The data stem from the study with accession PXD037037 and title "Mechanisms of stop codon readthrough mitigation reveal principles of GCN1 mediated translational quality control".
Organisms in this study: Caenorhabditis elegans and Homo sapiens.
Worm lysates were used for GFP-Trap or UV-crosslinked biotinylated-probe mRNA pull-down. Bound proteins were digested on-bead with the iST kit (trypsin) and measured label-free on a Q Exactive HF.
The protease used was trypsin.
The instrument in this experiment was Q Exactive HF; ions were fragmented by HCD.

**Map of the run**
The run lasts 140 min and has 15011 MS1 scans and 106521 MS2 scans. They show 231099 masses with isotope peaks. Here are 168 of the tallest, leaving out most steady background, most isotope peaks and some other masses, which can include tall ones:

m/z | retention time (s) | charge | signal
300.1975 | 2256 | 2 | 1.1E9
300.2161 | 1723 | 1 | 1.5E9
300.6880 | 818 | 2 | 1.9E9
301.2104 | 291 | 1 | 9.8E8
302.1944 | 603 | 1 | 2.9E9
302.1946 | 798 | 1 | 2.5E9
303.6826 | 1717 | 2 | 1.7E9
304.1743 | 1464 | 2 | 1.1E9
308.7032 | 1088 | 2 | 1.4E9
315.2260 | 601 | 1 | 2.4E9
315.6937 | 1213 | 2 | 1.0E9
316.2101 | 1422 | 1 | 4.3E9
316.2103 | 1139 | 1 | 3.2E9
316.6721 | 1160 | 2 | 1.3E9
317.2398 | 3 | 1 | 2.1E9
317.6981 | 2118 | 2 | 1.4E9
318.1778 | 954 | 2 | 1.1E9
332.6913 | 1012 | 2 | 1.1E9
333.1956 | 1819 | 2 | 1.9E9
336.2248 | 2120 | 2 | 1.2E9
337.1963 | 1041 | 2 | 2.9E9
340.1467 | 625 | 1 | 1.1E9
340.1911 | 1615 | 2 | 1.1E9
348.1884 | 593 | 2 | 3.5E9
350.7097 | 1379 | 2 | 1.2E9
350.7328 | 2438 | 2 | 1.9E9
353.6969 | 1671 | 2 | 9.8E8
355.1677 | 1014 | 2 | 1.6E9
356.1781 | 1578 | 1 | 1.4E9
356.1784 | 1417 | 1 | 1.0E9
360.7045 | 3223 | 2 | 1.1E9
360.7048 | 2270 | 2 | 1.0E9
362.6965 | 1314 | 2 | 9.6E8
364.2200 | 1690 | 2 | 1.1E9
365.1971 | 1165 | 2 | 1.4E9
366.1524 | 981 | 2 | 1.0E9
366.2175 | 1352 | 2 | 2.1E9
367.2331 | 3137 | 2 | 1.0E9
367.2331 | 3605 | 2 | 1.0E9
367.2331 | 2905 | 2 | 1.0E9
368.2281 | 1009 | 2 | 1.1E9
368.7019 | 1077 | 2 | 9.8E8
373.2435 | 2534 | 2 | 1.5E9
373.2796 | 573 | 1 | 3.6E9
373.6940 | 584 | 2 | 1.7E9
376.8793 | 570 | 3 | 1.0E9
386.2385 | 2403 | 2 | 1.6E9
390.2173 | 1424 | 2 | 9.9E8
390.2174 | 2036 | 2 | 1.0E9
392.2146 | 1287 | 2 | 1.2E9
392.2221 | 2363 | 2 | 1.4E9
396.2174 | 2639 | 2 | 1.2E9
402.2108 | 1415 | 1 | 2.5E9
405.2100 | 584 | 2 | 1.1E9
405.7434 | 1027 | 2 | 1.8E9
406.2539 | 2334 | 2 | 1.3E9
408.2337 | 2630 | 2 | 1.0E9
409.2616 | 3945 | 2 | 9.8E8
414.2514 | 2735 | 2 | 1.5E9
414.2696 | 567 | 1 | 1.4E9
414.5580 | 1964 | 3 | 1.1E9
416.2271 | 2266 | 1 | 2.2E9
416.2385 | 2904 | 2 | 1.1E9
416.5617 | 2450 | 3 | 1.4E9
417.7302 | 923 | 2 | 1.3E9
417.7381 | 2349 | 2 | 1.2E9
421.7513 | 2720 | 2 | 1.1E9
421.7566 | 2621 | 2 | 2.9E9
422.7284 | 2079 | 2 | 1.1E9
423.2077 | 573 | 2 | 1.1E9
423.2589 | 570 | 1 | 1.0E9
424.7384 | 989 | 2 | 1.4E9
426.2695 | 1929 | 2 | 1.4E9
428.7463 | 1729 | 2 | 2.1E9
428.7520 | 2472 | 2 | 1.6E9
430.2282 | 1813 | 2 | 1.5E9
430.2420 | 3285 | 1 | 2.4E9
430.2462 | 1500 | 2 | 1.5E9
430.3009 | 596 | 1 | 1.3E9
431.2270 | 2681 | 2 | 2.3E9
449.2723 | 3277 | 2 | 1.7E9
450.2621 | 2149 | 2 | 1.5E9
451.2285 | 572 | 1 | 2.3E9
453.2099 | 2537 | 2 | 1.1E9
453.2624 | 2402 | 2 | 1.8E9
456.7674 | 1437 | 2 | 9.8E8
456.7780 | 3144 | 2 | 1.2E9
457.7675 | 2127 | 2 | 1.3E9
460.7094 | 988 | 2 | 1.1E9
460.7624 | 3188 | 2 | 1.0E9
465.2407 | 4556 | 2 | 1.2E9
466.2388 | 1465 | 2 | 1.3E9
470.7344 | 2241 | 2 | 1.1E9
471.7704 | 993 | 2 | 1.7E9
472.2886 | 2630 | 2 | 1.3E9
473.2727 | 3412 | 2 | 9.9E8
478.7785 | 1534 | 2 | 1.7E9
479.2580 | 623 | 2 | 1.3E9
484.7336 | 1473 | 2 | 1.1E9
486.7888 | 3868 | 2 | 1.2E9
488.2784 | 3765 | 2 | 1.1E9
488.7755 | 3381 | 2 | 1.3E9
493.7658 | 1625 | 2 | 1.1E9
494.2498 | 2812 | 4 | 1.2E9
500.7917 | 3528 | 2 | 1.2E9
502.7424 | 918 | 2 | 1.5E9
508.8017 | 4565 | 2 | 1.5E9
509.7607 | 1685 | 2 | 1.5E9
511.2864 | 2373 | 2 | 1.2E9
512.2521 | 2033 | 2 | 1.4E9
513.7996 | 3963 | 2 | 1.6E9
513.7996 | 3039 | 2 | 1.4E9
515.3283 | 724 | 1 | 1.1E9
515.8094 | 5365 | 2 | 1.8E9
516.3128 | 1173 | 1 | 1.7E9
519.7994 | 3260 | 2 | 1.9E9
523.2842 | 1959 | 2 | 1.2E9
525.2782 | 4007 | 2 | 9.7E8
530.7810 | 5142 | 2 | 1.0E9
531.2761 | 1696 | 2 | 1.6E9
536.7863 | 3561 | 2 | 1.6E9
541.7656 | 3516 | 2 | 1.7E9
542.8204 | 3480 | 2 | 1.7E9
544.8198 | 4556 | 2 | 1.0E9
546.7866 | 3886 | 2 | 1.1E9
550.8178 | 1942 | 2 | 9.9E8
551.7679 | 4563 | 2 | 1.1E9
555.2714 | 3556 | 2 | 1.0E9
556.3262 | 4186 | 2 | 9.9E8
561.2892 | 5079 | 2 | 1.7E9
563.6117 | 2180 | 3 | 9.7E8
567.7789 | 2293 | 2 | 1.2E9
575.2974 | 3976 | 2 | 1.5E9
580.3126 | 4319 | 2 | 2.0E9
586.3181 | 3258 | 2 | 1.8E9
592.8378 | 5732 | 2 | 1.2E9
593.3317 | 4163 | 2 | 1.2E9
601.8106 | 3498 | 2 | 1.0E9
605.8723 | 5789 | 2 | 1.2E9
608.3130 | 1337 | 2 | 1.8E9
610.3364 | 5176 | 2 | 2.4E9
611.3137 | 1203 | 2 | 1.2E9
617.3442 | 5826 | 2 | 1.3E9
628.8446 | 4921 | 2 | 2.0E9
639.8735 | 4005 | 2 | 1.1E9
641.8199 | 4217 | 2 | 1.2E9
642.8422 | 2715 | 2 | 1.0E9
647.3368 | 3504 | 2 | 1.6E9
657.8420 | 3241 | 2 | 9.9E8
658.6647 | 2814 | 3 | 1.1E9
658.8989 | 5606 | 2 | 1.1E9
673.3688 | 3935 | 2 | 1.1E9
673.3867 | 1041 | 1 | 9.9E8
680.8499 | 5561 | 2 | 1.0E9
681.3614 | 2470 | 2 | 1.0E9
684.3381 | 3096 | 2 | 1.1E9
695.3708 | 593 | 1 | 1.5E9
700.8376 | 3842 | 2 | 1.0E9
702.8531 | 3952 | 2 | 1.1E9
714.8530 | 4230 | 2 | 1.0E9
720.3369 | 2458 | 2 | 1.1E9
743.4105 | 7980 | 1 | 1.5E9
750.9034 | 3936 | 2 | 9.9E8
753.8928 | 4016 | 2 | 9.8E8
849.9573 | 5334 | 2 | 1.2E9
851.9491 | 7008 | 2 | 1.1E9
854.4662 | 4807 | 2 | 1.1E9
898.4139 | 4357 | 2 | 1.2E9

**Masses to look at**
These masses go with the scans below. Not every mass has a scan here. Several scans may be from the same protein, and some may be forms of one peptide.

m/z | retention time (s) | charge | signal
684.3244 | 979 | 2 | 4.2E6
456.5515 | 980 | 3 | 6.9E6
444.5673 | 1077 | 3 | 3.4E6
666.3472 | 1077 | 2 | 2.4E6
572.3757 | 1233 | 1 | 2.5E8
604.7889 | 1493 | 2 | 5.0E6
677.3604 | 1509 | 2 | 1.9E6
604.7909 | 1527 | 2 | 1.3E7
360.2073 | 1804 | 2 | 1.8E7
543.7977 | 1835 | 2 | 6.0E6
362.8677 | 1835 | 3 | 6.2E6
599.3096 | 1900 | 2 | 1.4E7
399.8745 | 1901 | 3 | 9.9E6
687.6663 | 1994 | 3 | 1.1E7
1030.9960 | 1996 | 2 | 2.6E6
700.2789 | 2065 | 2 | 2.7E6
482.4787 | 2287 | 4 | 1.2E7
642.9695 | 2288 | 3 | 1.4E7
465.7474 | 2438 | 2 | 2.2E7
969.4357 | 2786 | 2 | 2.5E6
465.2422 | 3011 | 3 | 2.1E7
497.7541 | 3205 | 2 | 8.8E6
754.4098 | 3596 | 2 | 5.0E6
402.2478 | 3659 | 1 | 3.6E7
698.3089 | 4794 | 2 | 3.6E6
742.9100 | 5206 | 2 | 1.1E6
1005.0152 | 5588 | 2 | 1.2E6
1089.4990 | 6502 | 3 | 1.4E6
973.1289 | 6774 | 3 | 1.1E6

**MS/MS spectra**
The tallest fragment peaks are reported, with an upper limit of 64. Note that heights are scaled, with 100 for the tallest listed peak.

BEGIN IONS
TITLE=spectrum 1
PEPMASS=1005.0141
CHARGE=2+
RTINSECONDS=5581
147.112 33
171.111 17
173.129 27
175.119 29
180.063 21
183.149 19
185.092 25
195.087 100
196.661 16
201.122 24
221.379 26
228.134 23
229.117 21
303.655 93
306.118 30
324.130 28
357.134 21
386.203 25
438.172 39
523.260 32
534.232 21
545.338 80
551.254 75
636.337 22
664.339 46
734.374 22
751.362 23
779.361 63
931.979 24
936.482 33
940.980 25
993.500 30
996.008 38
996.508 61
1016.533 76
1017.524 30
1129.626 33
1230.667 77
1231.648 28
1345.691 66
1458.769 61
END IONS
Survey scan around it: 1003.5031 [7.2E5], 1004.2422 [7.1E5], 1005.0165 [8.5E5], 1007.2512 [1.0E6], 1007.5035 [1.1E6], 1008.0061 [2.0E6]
Leading candidate: HGENIIDTLGAEVDRLEK
Confidence in the match: near certain, 99%
Protein: Proton-coupled zinc antiporter SLC30A9, mitochondrial (SLC30A9, Q6PML9, Homo sapiens)
Peak assignments: 195.087: b2; 545.338: y4; 1230.667: y11; 1016.533: y9; 551.254: b5; 1345.691: y12; 779.361: b7; 1458.769: y13; 996.508: prec-NH3++; 664.339: b6; 438.172: b4; 996.008: prec-H2O++; 1129.626: y10; 936.482: y17++; 147.112: y1; 523.260: a5; 993.500: b9; 306.118: b3-H2O; 324.130: b3; 201.122: ID-CO internal; 228.134: NI internal; 229.117: ID internal; 534.232: b5-NH3; 171.111: LG internal

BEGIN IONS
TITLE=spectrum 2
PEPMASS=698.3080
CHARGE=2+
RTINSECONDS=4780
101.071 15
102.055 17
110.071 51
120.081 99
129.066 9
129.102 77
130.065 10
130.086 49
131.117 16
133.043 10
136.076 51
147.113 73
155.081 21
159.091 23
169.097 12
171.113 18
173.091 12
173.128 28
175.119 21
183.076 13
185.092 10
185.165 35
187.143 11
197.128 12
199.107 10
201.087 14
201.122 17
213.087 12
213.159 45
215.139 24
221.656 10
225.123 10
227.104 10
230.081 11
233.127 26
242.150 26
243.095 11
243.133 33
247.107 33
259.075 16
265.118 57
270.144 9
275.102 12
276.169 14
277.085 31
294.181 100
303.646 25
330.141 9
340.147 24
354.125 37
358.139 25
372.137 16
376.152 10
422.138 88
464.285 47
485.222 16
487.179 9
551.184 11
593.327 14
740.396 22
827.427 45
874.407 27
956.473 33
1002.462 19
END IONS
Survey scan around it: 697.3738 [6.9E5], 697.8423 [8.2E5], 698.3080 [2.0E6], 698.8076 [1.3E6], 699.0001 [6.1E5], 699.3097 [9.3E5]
Leading candidate: EYM(+15.99)ESFEGIFK
Confidence in the match: near certain, 99%
Protein: Pre-mRNA-splicing factor CWC22 homolog (CWC22, Q9HCG8, Homo sapiens)
Peak assignments: 294.181: y2; 120.081: immonium F; 422.138: b3-H2O; 129.102: y1-H2O; 147.113: y1; 265.118: a2; 136.076: immonium Y; 130.086: y1-NH3; 464.285: y4; 827.427: y7; 956.473: y8; 277.085: M(+15.99)E internal; 740.396: y6; 171.113: GI internal; 102.055: a1; 259.075: M(+15.99)E-H2O internal; 593.327: y5; 276.169: y2-H2O; 275.102: b2-H2O; 551.184: b4-H2O; 376.152: b3-CH4SO

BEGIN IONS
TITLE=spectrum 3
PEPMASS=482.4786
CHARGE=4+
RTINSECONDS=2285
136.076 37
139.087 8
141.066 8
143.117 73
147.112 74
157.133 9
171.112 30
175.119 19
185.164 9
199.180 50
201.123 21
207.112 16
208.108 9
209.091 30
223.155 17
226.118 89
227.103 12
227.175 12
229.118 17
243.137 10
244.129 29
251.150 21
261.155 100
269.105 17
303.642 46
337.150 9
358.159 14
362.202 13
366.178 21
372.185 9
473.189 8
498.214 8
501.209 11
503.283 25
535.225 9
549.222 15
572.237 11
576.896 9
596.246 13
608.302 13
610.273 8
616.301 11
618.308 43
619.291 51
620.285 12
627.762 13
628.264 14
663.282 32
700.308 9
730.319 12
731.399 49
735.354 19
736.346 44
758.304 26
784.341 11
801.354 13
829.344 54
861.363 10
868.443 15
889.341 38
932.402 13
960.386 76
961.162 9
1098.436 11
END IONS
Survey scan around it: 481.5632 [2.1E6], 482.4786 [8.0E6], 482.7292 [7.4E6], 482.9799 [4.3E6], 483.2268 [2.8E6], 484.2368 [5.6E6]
Leading candidate: VANDRDQEMHIDLENK
Confidence in the match: very likely, 90%
Protein: Pre-mRNA-splicing factor CWC22 homolog (CWC22, Q9HCG8, Homo sapiens)
Peak assignments: 261.155: y2; 147.112: y1; 143.117: a2; 618.308: y5; 171.112: b2; 244.129: y2-NH3; 503.283: y4; 366.178: HID internal; 868.443: y7; 358.159: DLE internal; 620.285: y10-NH3++; 243.137: y4-H2O++; 372.185: y3-H2O

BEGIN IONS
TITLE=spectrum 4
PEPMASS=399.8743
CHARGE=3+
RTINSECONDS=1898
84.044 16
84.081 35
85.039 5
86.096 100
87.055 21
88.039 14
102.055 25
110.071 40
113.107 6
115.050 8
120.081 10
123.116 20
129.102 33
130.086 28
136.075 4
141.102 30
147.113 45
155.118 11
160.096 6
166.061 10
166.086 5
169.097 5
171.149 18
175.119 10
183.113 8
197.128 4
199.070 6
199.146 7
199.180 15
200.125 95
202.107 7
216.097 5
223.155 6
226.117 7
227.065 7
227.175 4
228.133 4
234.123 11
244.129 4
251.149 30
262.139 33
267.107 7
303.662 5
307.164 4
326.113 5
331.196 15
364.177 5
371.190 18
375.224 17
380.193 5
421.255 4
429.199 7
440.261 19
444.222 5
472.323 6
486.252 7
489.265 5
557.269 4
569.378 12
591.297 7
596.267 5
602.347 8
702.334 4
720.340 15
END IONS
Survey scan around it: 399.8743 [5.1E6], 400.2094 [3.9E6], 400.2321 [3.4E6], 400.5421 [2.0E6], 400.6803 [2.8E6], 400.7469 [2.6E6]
Leading candidate: NILHESEIDK
Confidence in the match: near certain, 99%
Protein: Pre-mRNA-splicing factor CWC22 homolog (CWC22, Q9HCG8, Homo sapiens)
Peak assignments: 86.096: immonium L/I; 147.113: y1; 110.071: immonium H; 84.081: immonium K-NH3; 129.102: y1-H2O; 262.139: y2; 130.086: y1-NH3; 102.055: immonium E; 87.055: a1; 375.224: y3; 84.044: immonium E-H2O; 720.340: y6; 88.039: immonium D; 429.199: y7++; 486.252: y4-H2O; 591.297: y5; 380.193: LHE internal; 244.129: y2-H2O; 702.334: y6-H2O; 228.133: b2

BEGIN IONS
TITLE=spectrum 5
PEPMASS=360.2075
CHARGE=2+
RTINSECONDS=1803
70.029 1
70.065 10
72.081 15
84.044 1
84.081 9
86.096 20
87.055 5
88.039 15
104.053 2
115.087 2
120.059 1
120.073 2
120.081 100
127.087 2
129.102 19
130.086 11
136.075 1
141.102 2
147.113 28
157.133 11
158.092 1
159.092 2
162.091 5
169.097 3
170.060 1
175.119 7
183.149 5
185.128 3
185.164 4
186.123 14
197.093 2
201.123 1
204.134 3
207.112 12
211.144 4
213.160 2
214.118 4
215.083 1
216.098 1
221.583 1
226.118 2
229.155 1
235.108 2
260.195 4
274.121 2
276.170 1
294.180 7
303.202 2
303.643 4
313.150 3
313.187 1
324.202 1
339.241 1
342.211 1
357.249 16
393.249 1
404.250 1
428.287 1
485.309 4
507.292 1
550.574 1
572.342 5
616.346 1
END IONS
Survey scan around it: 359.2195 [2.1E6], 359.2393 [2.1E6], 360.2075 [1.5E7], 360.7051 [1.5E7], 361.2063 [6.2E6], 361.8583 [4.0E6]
Leading candidate: FSGAPLK
Confidence in the match: near certain, 99%
Protein: Metaxin-3 (MTX3, Q5HYI7, Homo sapiens)
Peak assignments: 120.081: immonium F; 147.113: y1; 86.096: immonium L/I; 129.102: y1-H2O; 357.249: y3; 207.112: a2; 130.086: y1-NH3; 70.065: immonium P; 84.081: immonium K-NH3; 572.342: y6; 183.149: PL-CO internal; 485.309: y5; 260.195: y2; 211.144: PL internal; 169.097: AP internal; 313.150: SGAP internal; 141.102: AP-CO internal; 274.121: b3-H2O; 226.118: GAP internal; 235.108: b2; 339.241: y3-H2O; 216.098: SGA internal; 428.287: y4

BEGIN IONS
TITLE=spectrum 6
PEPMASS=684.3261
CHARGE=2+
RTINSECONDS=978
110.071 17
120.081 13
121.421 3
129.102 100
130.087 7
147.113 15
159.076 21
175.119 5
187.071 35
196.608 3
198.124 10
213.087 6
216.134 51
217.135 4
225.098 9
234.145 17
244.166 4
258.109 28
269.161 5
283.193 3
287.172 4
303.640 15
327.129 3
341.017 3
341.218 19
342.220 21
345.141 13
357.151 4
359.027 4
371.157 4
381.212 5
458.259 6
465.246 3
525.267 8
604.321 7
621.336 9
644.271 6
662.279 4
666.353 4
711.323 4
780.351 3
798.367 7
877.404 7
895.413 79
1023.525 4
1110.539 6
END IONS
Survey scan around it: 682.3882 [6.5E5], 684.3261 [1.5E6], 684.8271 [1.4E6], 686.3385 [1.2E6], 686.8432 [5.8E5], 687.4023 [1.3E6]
Leading candidate: DAASKPSGEGSFSK
Confidence in the match: near certain, 99%
Protein: Insulin receptor substrate 4 (IRS4, O14654, Homo sapiens)
Peak assignments: 129.102: y1-H2O; 895.413: y9; 216.134: y2-H2O; 187.071: b2; 258.109: b3; 159.076: a2; 234.145: y2; 147.113: y1; 120.081: immonium F; 345.141: b4; 525.267: y5; 877.404: y9-H2O; 130.087: y1-NH3; 798.367: y8; 1110.539: y11; 269.161: ASK-H2O internal; 381.212: y3; 371.157: PSGE internal; 287.172: ASK internal; 711.323: y7; 217.135: y2-H2O iso1; 1023.525: y10; 327.129: b4-H2O; 780.351: y8-H2O

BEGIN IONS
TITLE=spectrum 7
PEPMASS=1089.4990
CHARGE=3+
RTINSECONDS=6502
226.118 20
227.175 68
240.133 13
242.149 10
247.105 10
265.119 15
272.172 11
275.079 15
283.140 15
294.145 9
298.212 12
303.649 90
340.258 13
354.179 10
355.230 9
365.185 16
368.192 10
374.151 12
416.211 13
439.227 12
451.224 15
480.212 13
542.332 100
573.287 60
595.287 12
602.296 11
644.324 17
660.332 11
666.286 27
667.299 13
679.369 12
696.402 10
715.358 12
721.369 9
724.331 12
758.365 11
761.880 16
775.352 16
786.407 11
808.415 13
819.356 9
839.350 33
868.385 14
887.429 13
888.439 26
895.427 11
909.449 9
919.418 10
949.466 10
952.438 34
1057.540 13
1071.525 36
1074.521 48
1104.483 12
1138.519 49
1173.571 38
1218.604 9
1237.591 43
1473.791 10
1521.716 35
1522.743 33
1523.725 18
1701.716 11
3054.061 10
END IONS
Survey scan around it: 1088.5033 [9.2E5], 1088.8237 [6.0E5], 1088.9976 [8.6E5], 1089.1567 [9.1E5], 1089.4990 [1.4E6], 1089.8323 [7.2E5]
Leading candidate: EYPPAHIEWLDDTSC(+57.02)NVVWLDEM(+15.99)TATR picked at isotope +2
Confidence in the match: very likely, 85%
Protein: Nuclear cap-binding protein subunit 3 (NCBP3, Q53F19, Homo sapiens)
Peak assignments: 1138.519: y9; 1074.521: y9-CH4SO; 1237.591: y10; 952.438: y8; 839.350: y7; 888.439: y8-CH4SO; 775.352: b13-H2O++; 265.119: a2; 595.287: y5; 724.331: y6; 660.332: y6-CH4SO; 1218.604: b10-H2O

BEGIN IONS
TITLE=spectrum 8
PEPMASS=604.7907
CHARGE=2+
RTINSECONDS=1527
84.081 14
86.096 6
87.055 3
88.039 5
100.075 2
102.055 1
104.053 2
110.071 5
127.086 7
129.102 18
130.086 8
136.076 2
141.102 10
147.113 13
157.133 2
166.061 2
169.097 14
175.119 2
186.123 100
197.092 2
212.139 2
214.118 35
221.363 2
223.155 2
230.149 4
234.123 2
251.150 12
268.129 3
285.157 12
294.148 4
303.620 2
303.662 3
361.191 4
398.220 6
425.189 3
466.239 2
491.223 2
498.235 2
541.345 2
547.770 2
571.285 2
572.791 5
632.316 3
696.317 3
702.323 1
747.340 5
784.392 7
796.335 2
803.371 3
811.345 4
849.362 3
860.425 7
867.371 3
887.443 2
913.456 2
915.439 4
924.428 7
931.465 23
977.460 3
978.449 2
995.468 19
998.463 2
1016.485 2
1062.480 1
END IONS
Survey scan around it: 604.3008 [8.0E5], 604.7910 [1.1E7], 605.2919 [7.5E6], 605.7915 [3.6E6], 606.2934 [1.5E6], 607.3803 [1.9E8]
Leading candidate: NVALDRDMM(+15.99)K
Confidence in the match: near certain, 99%
Protein: Nuclear cap-binding protein subunit 3 (NCBP3, Q53F19, Homo sapiens)
Peak assignments: 186.123: a2; 214.118: b2; 931.465: y8-CH4SO; 995.468: y8; 129.102: y1-H2O; 84.081: immonium K-NH3; 147.113: y1; 285.157: b3; 130.086: y1-NH3; 924.428: y7; 784.392: b7; 860.425: y7-CH4SO; 86.096: immonium L/I; 747.340: y6-CH4SO; 88.039: immonium D; 572.791: prec-CH4SO++; 361.191: y3-CH4SO; 915.439: b8; 230.149: y2-CH4SO; 811.345: y6; 294.148: y2; 696.317: y5; 425.189: y3; 632.316: y5-CH4SO; 977.460: y8-H2O; 268.129: b3-NH3; 87.055: a1; 197.092: b2-NH3; 498.235: y8++; 466.239: y8-CH4SO++; 547.770: y9++; 887.443: a8; 104.053: immonium M; 1062.480: b9

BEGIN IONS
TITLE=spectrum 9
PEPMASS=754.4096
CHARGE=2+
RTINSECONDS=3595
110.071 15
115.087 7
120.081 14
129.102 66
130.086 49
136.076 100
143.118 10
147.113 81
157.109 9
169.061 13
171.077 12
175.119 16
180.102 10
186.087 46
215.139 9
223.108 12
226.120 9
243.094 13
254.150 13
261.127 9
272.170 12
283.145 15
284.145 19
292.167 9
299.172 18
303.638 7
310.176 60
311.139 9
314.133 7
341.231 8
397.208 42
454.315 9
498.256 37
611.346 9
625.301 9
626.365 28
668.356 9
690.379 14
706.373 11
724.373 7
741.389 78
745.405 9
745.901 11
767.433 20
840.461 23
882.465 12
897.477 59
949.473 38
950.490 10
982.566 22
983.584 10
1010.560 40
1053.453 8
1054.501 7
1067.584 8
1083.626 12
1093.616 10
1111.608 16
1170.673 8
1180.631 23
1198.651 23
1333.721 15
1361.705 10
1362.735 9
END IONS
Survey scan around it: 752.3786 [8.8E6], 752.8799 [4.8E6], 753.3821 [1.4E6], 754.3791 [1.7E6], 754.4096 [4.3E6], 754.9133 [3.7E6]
Leading candidate: RALIGDDVGLTSYK
Confidence in the match: near certain, 99%
Protein: Nuclear cap-binding protein subunit 3 (NCBP3, Q53F19, Homo sapiens)
Peak assignments: 136.076: immonium Y; 147.113: y1; 741.389: b7; 129.102: y1-H2O; 310.176: y2; 897.477: b9; 130.086: y1-NH3; 397.208: y3; 1010.560: b10; 498.256: y4; 626.365: b6; 1180.631: b12-H2O; 840.461: b8; 1198.651: b12; 982.566: a10; 767.433: y7; 1111.608: b11; 1333.721: y13-H2O; 882.465: y8; 745.901: prec-NH3++; 1093.616: b11-H2O; 1361.705: b13; 215.139: LT internal; 668.356: y6; 292.167: y2-H2O; 611.346: y5; 454.315: b4; 745.405: prec-H2O++; 341.231: b3; 1054.501: y10; 724.373: b7-NH3

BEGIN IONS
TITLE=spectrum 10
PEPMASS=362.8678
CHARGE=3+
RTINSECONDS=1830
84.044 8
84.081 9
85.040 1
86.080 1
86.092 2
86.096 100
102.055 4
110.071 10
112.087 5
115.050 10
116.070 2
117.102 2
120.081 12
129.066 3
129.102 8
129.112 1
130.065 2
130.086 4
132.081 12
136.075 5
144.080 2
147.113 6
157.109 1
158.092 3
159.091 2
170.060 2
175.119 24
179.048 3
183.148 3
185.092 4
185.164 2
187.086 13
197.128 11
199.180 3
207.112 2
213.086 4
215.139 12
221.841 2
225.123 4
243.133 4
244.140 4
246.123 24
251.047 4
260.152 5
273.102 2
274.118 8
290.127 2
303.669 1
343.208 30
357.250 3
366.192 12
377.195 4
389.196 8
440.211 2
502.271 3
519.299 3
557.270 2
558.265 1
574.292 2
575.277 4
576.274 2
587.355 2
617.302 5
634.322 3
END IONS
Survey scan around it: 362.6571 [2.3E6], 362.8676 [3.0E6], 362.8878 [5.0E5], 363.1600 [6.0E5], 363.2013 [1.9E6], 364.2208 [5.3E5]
Leading candidate: ELIPDTSRR
Confidence in the match: near certain, 99%
Protein: Nuclear cap-binding protein subunit 3 (NCBP3, Q53F19, Homo sapiens)
Peak assignments: 86.096: immonium L/I; 175.119: y1; 366.192: y6++; 215.139: a2; 84.044: immonium E-H2O; 112.087: immonium R-NH3; 260.152: y4++; 617.302: y5-NH3; 102.055: a1; 244.140: SR internal; 185.092: PD-CO internal; 213.086: PD internal; 243.133: b2; 225.123: b2-H2O; 158.092: y1-NH3; 519.299: y4; 502.271: y4-NH3; 634.322: y5; 557.270: PDTSR internal; 129.112: immonium R; 157.109: y1-H2O

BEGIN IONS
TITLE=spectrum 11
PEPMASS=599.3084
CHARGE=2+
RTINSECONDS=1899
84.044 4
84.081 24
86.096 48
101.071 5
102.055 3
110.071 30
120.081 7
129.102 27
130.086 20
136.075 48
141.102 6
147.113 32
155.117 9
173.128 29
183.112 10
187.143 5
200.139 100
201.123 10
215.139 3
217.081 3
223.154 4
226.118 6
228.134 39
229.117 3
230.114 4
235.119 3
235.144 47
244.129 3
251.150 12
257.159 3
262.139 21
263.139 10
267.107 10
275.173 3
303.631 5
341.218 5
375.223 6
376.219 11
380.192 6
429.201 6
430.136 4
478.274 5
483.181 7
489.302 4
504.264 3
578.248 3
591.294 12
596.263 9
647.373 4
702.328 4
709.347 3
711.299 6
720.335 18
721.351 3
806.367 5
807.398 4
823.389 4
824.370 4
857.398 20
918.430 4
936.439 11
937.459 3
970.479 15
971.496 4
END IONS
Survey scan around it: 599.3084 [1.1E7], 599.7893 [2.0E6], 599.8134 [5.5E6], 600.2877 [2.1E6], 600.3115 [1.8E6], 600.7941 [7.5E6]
Same neutral mass as scan 4, at another charge and at about the same time. Recurring here: scan 4's b2, y1, y2, y3, y5, y6 and y7++.
Leading candidate: NILHESEIDK
Confidence in the match: near certain, 99%
Protein: Pre-mRNA-splicing factor CWC22 homolog (CWC22, Q9HCG8, Homo sapiens)
Peak assignments: 200.139: a2; 86.096: immonium L/I; 228.134: b2; 147.113: y1; 110.071: immonium H; 129.102: y1-H2O; 84.081: immonium K-NH3; 262.139: y2; 857.398: y7; 130.086: y1-NH3; 720.335: y6; 970.479: y8; 591.294: y5; 251.150: LH internal; 201.123: ID-CO internal; 267.107: HE internal; 483.181: HESE internal; 429.201: y7++; 380.192: LHE internal; 375.223: y3; 341.218: b3; 478.274: b4; 806.367: b7-NH3; 223.154: LH-CO internal; 84.044: immonium E-H2O; 702.328: y6-H2O; 823.389: b7; 102.055: immonium E; 504.264: y4; 229.117: ID internal; 217.081: ES internal; 244.129: y2-H2O
Probable co-eluting peptide: YVEC(+57.02)SALTQK (2+), giving 263.139: b2; 275.173: y2; 376.219: y3; 489.302: y4; 647.373: y6; 807.398: y7; 936.439: y8

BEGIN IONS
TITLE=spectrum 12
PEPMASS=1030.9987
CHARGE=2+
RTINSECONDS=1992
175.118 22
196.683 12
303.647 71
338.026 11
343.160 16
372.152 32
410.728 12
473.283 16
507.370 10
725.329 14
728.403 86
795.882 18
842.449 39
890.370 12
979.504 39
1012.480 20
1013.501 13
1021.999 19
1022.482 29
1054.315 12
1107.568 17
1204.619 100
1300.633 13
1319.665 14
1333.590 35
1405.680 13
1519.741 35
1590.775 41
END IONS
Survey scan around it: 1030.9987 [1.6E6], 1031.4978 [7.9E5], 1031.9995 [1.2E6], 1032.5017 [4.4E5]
Leading candidate: GAQDVAGGSNPGAHNPSANLAR
Confidence in the match: near certain, 99%
Protein: Insulin receptor substrate 4 (IRS4, O14654, Homo sapiens)
Peak assignments: 1204.619: y12; 728.403: y7; 1590.775: y17; 842.449: y8; 979.504: y9; 1519.741: y16; 1333.590: b15; 372.152: b4; 1022.482: prec-NH3++; 175.118: y1; 1021.999: prec-H2O++; 795.882: y17++; 1107.568: y11; 343.160: QDV internal; 473.283: y4; 725.329: b9-H2O; 1405.680: y14; 1300.633: y13-H2O

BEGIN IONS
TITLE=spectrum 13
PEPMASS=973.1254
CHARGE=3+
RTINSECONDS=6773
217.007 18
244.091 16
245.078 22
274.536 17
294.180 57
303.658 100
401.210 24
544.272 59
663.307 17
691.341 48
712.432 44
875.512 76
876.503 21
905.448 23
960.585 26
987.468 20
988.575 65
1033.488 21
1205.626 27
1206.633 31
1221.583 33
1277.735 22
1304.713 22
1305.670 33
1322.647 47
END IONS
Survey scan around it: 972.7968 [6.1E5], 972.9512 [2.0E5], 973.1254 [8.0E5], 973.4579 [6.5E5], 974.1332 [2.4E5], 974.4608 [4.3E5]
Leading candidate: VRLETIYIC(+57.02)GVDEM(+15.99)STQDVFSYFK picked at isotope +1
Confidence in the match: very likely, 85%
Protein: Nuclear cap-binding protein subunit 3 (NCBP3, Q53F19, Homo sapiens)
Peak assignments: 875.512: b7; 988.575: b8; 544.272: y4; 294.180: y2; 691.341: y5; 712.432: b6; 1221.583: y10; 1206.633: b10 iso1; 1205.626: b10; 960.585: a8; 905.448: y7; 1304.713: b11; 245.078: DE internal; 1033.488: y8; 244.091: QD internal

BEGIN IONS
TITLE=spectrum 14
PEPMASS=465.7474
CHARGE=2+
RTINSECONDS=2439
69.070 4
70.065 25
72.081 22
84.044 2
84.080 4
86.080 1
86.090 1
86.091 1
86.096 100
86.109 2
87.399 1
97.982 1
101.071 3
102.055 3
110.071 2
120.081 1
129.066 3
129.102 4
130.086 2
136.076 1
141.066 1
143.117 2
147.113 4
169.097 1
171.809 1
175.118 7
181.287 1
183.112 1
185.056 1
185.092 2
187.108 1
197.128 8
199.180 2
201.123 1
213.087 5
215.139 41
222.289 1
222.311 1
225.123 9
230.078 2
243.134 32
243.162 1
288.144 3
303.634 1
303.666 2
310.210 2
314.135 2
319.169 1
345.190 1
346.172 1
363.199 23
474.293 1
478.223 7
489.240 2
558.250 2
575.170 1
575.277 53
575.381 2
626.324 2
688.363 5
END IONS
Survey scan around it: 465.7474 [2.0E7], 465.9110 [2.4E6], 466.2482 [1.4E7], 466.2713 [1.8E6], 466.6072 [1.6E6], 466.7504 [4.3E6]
Relative to scan 10, this peptide measures about 156.10 Da lighter. Shared peaks include scan 10's b2 and y1. Moved by the same mass, divided by the ion's charge: that scan's y4 to 363.199 (y3 here), y5 to 478.223 (y4 here), y6++ to 288.144 (y5++ here).
Leading candidate: ELIPDTSR
Confidence in the match: near certain, 98%
Protein: Nuclear cap-binding protein subunit 3 (NCBP3, Q53F19, Homo sapiens)
Peak assignments: 86.096: immonium L/I; 575.277: y5; 215.139: a2; 243.134: b2; 70.065: immonium P; 363.199: y3; 225.123: b2-H2O; 478.223: y4; 175.118: y1; 688.363: y6; 213.087: PD internal; 102.055: a1; 288.144: y5++; 84.044: immonium E-H2O; 558.250: y5-NH3; 185.092: PD-CO internal; 314.135: PDT internal; 346.172: y3-NH3; 345.190: y3-H2O

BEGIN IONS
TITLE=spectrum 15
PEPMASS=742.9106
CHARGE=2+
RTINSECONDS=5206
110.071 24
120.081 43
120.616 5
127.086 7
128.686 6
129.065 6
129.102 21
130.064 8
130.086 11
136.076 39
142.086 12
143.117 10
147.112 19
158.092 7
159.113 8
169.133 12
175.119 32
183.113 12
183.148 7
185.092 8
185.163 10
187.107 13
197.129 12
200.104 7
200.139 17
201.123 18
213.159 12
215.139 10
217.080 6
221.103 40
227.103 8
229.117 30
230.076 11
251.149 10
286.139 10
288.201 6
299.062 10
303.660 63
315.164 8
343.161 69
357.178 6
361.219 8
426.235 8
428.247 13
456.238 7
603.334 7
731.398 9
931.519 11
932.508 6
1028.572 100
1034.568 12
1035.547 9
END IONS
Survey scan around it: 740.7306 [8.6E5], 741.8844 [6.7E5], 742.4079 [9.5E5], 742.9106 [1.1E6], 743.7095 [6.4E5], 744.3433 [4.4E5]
Leading candidate: LDNLPSLQIEVSR picked at isotope +1
Confidence in the match: near certain, 99%
Protein: Nuclear cap-binding protein subunit 3 (NCBP3, Q53F19, Homo sapiens)
Peak assignments: 1028.572: y9; 343.161: b3; 175.119: y1; 229.117: b2; 201.123: a2; 428.247: a4; 931.519: y8; 731.398: y6; 361.219: y3; 315.164: a3; 426.235: PSLQ internal; 456.238: b4; 158.092: y1-NH3

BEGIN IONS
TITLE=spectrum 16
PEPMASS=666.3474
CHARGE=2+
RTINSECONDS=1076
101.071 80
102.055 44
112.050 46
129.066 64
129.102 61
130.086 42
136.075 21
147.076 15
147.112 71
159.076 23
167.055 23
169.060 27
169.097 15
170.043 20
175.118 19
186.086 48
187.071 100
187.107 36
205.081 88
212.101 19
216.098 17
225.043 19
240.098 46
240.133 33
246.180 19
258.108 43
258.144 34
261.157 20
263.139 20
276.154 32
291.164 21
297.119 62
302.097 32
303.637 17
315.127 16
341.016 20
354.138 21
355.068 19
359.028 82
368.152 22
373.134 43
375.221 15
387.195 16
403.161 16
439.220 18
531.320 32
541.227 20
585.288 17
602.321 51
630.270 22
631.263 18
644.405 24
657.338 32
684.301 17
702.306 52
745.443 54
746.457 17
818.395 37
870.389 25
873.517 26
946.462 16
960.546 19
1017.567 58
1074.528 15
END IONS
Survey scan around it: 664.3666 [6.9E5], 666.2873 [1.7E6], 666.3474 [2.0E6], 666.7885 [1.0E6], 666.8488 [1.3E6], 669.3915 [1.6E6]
Leading candidate: EGQGSQTLRVEK
Confidence in the match: near certain, 99%
Protein: Proton-coupled zinc antiporter SLC30A9, mitochondrial (SLC30A9, Q6PML9, Homo sapiens)
Peak assignments: 187.071: b2; 101.071: immonium Q; 147.112: y1; 297.119: b3-H2O; 129.102: y1-H2O; 1017.567: y9; 745.443: y6; 102.055: a1; 130.086: y1-NH3; 258.144: y2-H2O; 657.338: prec-H2O++; 531.320: y4; 276.154: y2; 169.060: b2-H2O; 873.517: y7; 644.405: y5; 159.076: a2; 354.138: b4-H2O; 960.546: y8; 315.127: b3; 375.221: y3

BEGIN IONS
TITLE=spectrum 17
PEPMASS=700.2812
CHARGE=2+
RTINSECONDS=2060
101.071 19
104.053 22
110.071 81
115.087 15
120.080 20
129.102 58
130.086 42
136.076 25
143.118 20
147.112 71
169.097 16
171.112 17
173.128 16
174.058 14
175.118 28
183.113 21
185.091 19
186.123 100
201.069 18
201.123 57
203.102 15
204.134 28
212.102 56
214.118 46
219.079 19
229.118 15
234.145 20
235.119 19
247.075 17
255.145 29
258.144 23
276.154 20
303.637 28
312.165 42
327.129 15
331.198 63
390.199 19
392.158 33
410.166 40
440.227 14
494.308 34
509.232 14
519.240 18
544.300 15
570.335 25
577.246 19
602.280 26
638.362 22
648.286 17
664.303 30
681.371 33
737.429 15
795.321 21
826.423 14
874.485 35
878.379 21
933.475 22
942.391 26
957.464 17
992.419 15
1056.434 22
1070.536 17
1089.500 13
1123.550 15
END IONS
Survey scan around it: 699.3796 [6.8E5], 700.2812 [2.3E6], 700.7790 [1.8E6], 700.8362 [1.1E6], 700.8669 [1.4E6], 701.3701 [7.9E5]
Leading candidate: MDPNFM(+15.99)ENEEK
Confidence in the match: near certain, 99%
Protein: Pre-mRNA-splicing factor CWC22 homolog (CWC22, Q9HCG8, Homo sapiens)
Peak assignments: 147.112: y1; 129.102: y1-H2O; 130.086: y1-NH3; 942.391: y7; 258.144: y2-H2O; 1056.434: y8; 104.053: immonium M; 795.321: y6; 120.080: immonium F; 276.154: y2; 219.079: a2; 577.246: y9++; 519.240: y4; 648.286: y5; 247.075: b2; 327.129: DPN internal

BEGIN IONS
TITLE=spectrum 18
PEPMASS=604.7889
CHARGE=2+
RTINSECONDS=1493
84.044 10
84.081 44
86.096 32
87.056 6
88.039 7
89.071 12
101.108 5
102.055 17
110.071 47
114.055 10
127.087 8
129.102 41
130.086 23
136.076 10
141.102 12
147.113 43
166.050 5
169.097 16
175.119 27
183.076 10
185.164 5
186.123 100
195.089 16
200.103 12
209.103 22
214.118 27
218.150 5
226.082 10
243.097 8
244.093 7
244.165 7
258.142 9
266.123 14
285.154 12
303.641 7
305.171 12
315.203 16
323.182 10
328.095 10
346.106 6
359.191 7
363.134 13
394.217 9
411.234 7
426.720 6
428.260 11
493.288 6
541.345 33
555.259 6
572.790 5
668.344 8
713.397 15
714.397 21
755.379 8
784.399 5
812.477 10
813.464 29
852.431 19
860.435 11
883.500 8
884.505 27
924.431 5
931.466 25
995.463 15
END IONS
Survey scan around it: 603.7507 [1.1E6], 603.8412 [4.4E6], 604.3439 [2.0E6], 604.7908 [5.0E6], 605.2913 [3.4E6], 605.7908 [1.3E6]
The same precursor as scan 8. A modification may sit on another residue here, which would move the fragments between the two sites. The peaks in common include that scan's b2, b3, b7, y1, y7 and y8.
Leading candidate: NVALDRDM(+15.99)MK
Confidence in the match: toss-up, 55%
Could also be: NVALDRDMM(+15.99)K, long shot, 30%
Localization is not certain.
Protein: Nuclear cap-binding protein subunit 3 (NCBP3, Q53F19, Homo sapiens)
Peak assignments (top candidate): 186.123: a2; 84.081: immonium K-NH3; 147.113: y1; 129.102: y1-H2O; 86.096: immonium L/I; 214.118: b2; 931.466: y8-CH4SO; 130.086: y1-NH3; 995.463: y8; 285.154: b3; 88.039: immonium D; 87.056: a1; 572.790: prec-CH4SO++; 924.431: y7; 101.108: immonium K; 784.399: b7
Probable co-eluting peptide: KGHAVGDIPGVR (2+), giving 175.119: y1; 323.182: b3; 394.217: b4; 428.260: y4; 493.288: b5; 541.345: y5; 713.397: y7; 883.500: y9

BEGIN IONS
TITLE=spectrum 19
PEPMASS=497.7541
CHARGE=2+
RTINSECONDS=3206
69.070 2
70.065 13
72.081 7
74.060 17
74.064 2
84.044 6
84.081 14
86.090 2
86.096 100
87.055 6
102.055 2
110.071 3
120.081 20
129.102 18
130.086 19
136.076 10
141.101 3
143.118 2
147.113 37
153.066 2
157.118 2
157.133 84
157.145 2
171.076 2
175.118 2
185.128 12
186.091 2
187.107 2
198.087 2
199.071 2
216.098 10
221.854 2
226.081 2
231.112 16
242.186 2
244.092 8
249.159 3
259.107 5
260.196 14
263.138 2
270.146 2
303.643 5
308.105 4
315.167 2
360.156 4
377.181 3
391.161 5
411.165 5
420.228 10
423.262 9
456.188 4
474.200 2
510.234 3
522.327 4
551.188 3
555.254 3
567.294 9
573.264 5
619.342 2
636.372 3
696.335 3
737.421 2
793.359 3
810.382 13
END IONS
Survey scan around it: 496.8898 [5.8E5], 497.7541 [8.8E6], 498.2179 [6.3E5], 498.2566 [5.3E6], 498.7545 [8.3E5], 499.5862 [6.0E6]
Leading candidate: AINEFC(+57.02)LK
Confidence in the match: near certain, 99%
Protein: Proton-coupled zinc antiporter SLC30A9, mitochondrial (SLC30A9, Q6PML9, Homo sapiens)
Peak assignments: 86.096: immonium L/I; 157.133: a2; 147.113: y1; 120.081: immonium F; 130.086: y1-NH3; 129.102: y1-H2O; 260.196: y2; 84.081: immonium K-NH3; 810.382: y6; 185.128: b2; 216.098: NE-CO internal; 420.228: y3; 567.294: y4; 244.092: NE internal; 84.044: immonium E-H2O; 87.055: immonium N; 391.161: NEF internal; 308.105: FC(+57.02) internal; 696.335: y5; 793.359: y6-NH3; 551.188: NEFC(+57.02) internal; 102.055: immonium E; 242.186: y2-H2O; 226.081: NE-H2O internal

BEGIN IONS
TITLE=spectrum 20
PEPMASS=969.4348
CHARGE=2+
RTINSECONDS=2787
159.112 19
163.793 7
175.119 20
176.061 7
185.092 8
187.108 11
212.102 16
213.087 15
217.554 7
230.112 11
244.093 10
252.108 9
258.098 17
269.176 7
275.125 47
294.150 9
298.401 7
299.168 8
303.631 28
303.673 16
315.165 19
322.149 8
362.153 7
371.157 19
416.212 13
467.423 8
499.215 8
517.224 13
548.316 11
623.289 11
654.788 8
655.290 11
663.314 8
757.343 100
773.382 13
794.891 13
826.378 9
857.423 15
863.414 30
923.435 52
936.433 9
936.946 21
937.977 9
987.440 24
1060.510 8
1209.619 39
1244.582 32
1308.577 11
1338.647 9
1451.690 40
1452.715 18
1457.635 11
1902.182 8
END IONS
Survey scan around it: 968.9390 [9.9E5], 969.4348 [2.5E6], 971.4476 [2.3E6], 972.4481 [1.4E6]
Leading candidate: SVQTPDPSHPYGFSNM(+15.99)R picked at isotope +2
Confidence in the match: likely, 75%
Protein: Proton-coupled zinc antiporter SLC30A9, mitochondrial (SLC30A9, Q6PML9, Homo sapiens), if the peptide is right
Peak assignments: 923.435: y8-CH4SO; 1244.582: y11-CH4SO; 987.440: y8; 175.119: y1; 159.112: a2; 315.165: b3; 416.212: b4; 187.108: b2; 655.290: y11++ iso1; 1308.577: y11; 826.378: y7-CH4SO; 936.433: prec-CH4SO++; 654.788: y11++; 322.149: y2

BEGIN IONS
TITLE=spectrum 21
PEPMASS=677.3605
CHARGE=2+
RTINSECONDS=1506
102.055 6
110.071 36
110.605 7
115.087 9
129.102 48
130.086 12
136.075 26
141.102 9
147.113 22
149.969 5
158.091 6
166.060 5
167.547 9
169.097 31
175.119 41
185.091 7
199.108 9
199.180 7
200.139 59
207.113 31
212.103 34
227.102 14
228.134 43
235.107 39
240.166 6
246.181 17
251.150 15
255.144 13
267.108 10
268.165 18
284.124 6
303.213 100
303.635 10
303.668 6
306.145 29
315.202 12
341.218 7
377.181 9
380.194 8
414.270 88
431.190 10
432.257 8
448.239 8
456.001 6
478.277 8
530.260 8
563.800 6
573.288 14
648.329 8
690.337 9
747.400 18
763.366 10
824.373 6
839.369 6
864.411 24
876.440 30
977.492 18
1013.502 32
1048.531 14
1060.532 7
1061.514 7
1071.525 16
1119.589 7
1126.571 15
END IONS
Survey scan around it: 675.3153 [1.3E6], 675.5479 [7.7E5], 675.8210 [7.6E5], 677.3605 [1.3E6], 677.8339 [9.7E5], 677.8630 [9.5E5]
Against scan 11, this peptide measures about 156.10 Da heavier. Shared peaks include scan 11's b2, b3 and b4. Moved by the same mass: that scan's y1 to 303.213 (y2 here), y5 to 747.400 (y6 here), y6 to 876.440 (y7 here), y7 to 1013.502 (y8 here), y8 to 1126.571 (y9 here).
Leading candidate: NILHESEIDKR
Confidence in the match: near certain, 99%
Protein: Pre-mRNA-splicing factor CWC22 homolog (CWC22, Q9HCG8, Homo sapiens)
Peak assignments: 303.213: y2; 200.139: a2; 228.134: b2; 175.119: y1; 110.071: immonium H; 1013.502: y8; 876.440: y7; 747.400: y6; 1126.571: y9; 478.277: b4; 380.194: LHE internal; 341.218: b3; 563.800: y9++; 102.055: immonium E; 158.091: y1-NH3
Probable co-eluting peptide: AYAALTDEESRK (2+), giving 147.113: y1; 235.107: b2; 306.145: b3; 377.181: b4; 648.329: y5; 864.411: y7; 977.492: y8; 1048.531: y9

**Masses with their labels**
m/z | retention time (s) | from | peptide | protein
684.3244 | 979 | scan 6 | DAASKPSGEGSFSK | IRS4
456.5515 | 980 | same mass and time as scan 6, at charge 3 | DAASKPSGEGSFSK | IRS4
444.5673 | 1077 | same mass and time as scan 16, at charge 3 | EGQGSQTLRVEK | SLC30A9
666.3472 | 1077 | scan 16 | EGQGSQTLRVEK | SLC30A9
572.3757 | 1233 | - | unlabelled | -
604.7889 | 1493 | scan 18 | NVALDRDM(+15.99)MK (site uncertain) | NCBP3
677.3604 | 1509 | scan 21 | NILHESEIDKR | CWC22
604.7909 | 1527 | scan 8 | NVALDRDMM(+15.99)K | NCBP3
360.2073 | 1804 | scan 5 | FSGAPLK | MTX3
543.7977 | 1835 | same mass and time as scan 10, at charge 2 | ELIPDTSRR | NCBP3
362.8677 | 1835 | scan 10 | ELIPDTSRR | NCBP3
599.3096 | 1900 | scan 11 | NILHESEIDK | CWC22
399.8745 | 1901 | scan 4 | NILHESEIDK | CWC22
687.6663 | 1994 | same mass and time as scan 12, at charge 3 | GAQDVAGGSNPGAHNPSANLAR | IRS4
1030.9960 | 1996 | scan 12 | GAQDVAGGSNPGAHNPSANLAR | IRS4
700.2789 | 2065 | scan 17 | MDPNFM(+15.99)ENEEK | CWC22
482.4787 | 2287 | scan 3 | VANDRDQEMHIDLENK | CWC22
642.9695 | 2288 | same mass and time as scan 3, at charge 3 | VANDRDQEMHIDLENK | CWC22
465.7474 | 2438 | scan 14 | ELIPDTSR | NCBP3
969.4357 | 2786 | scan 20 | SVQTPDPSHPYGFSNM(+15.99)R picked at isotope +2 (uncertain) | SLC30A9, if the peptide is right
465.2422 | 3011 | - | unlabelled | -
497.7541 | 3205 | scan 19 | AINEFC(+57.02)LK | SLC30A9
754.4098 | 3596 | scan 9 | RALIGDDVGLTSYK | NCBP3
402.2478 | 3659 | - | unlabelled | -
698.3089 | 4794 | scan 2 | EYM(+15.99)ESFEGIFK | CWC22
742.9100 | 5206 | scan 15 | LDNLPSLQIEVSR picked at isotope +1 | NCBP3
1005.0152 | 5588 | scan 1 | HGENIIDTLGAEVDRLEK | SLC30A9
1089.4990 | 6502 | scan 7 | EYPPAHIEWLDDTSC(+57.02)NVVWLDEM(+15.99)TATR picked at isotope +2 | NCBP3
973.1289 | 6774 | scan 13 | VRLETIYIC(+57.02)GVDEM(+15.99)STQDVFSYFK picked at isotope +1 | NCBP3

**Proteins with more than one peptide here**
- Scans 1, 16 and 19: 3 peptides of Proton-coupled zinc antiporter SLC30A9, mitochondrial (SLC30A9, Q6PML9, Homo sapiens). These scans cover residues 74-85, 136-143 and 534-551 of its 568 residues. Scan 20 may belong here too.
- Scans 2, 3, 4, 11, 17 and 21: 5 peptides of Pre-mRNA-splicing factor CWC22 homolog (CWC22, Q9HCG8, Homo sapiens). These scans cover residues 321-331, 387-397, 520-530 and 800-815 of its 908 residues.
- Scans 6 and 12: 2 peptides of Insulin receptor substrate 4 (IRS4, O14654, Homo sapiens). These scans cover residues 853-866 and 1177-1198 of its 1257 residues.
- Scans 7, 8, 9, 10, 13, 14, 15 and 18: 7 peptides of Nuclear cap-binding protein subunit 3 (NCBP3, Q53F19, Homo sapiens). These scans cover residues 58-66, 108-117, 123-173, 316-329 and 598-610 of its 620 residues.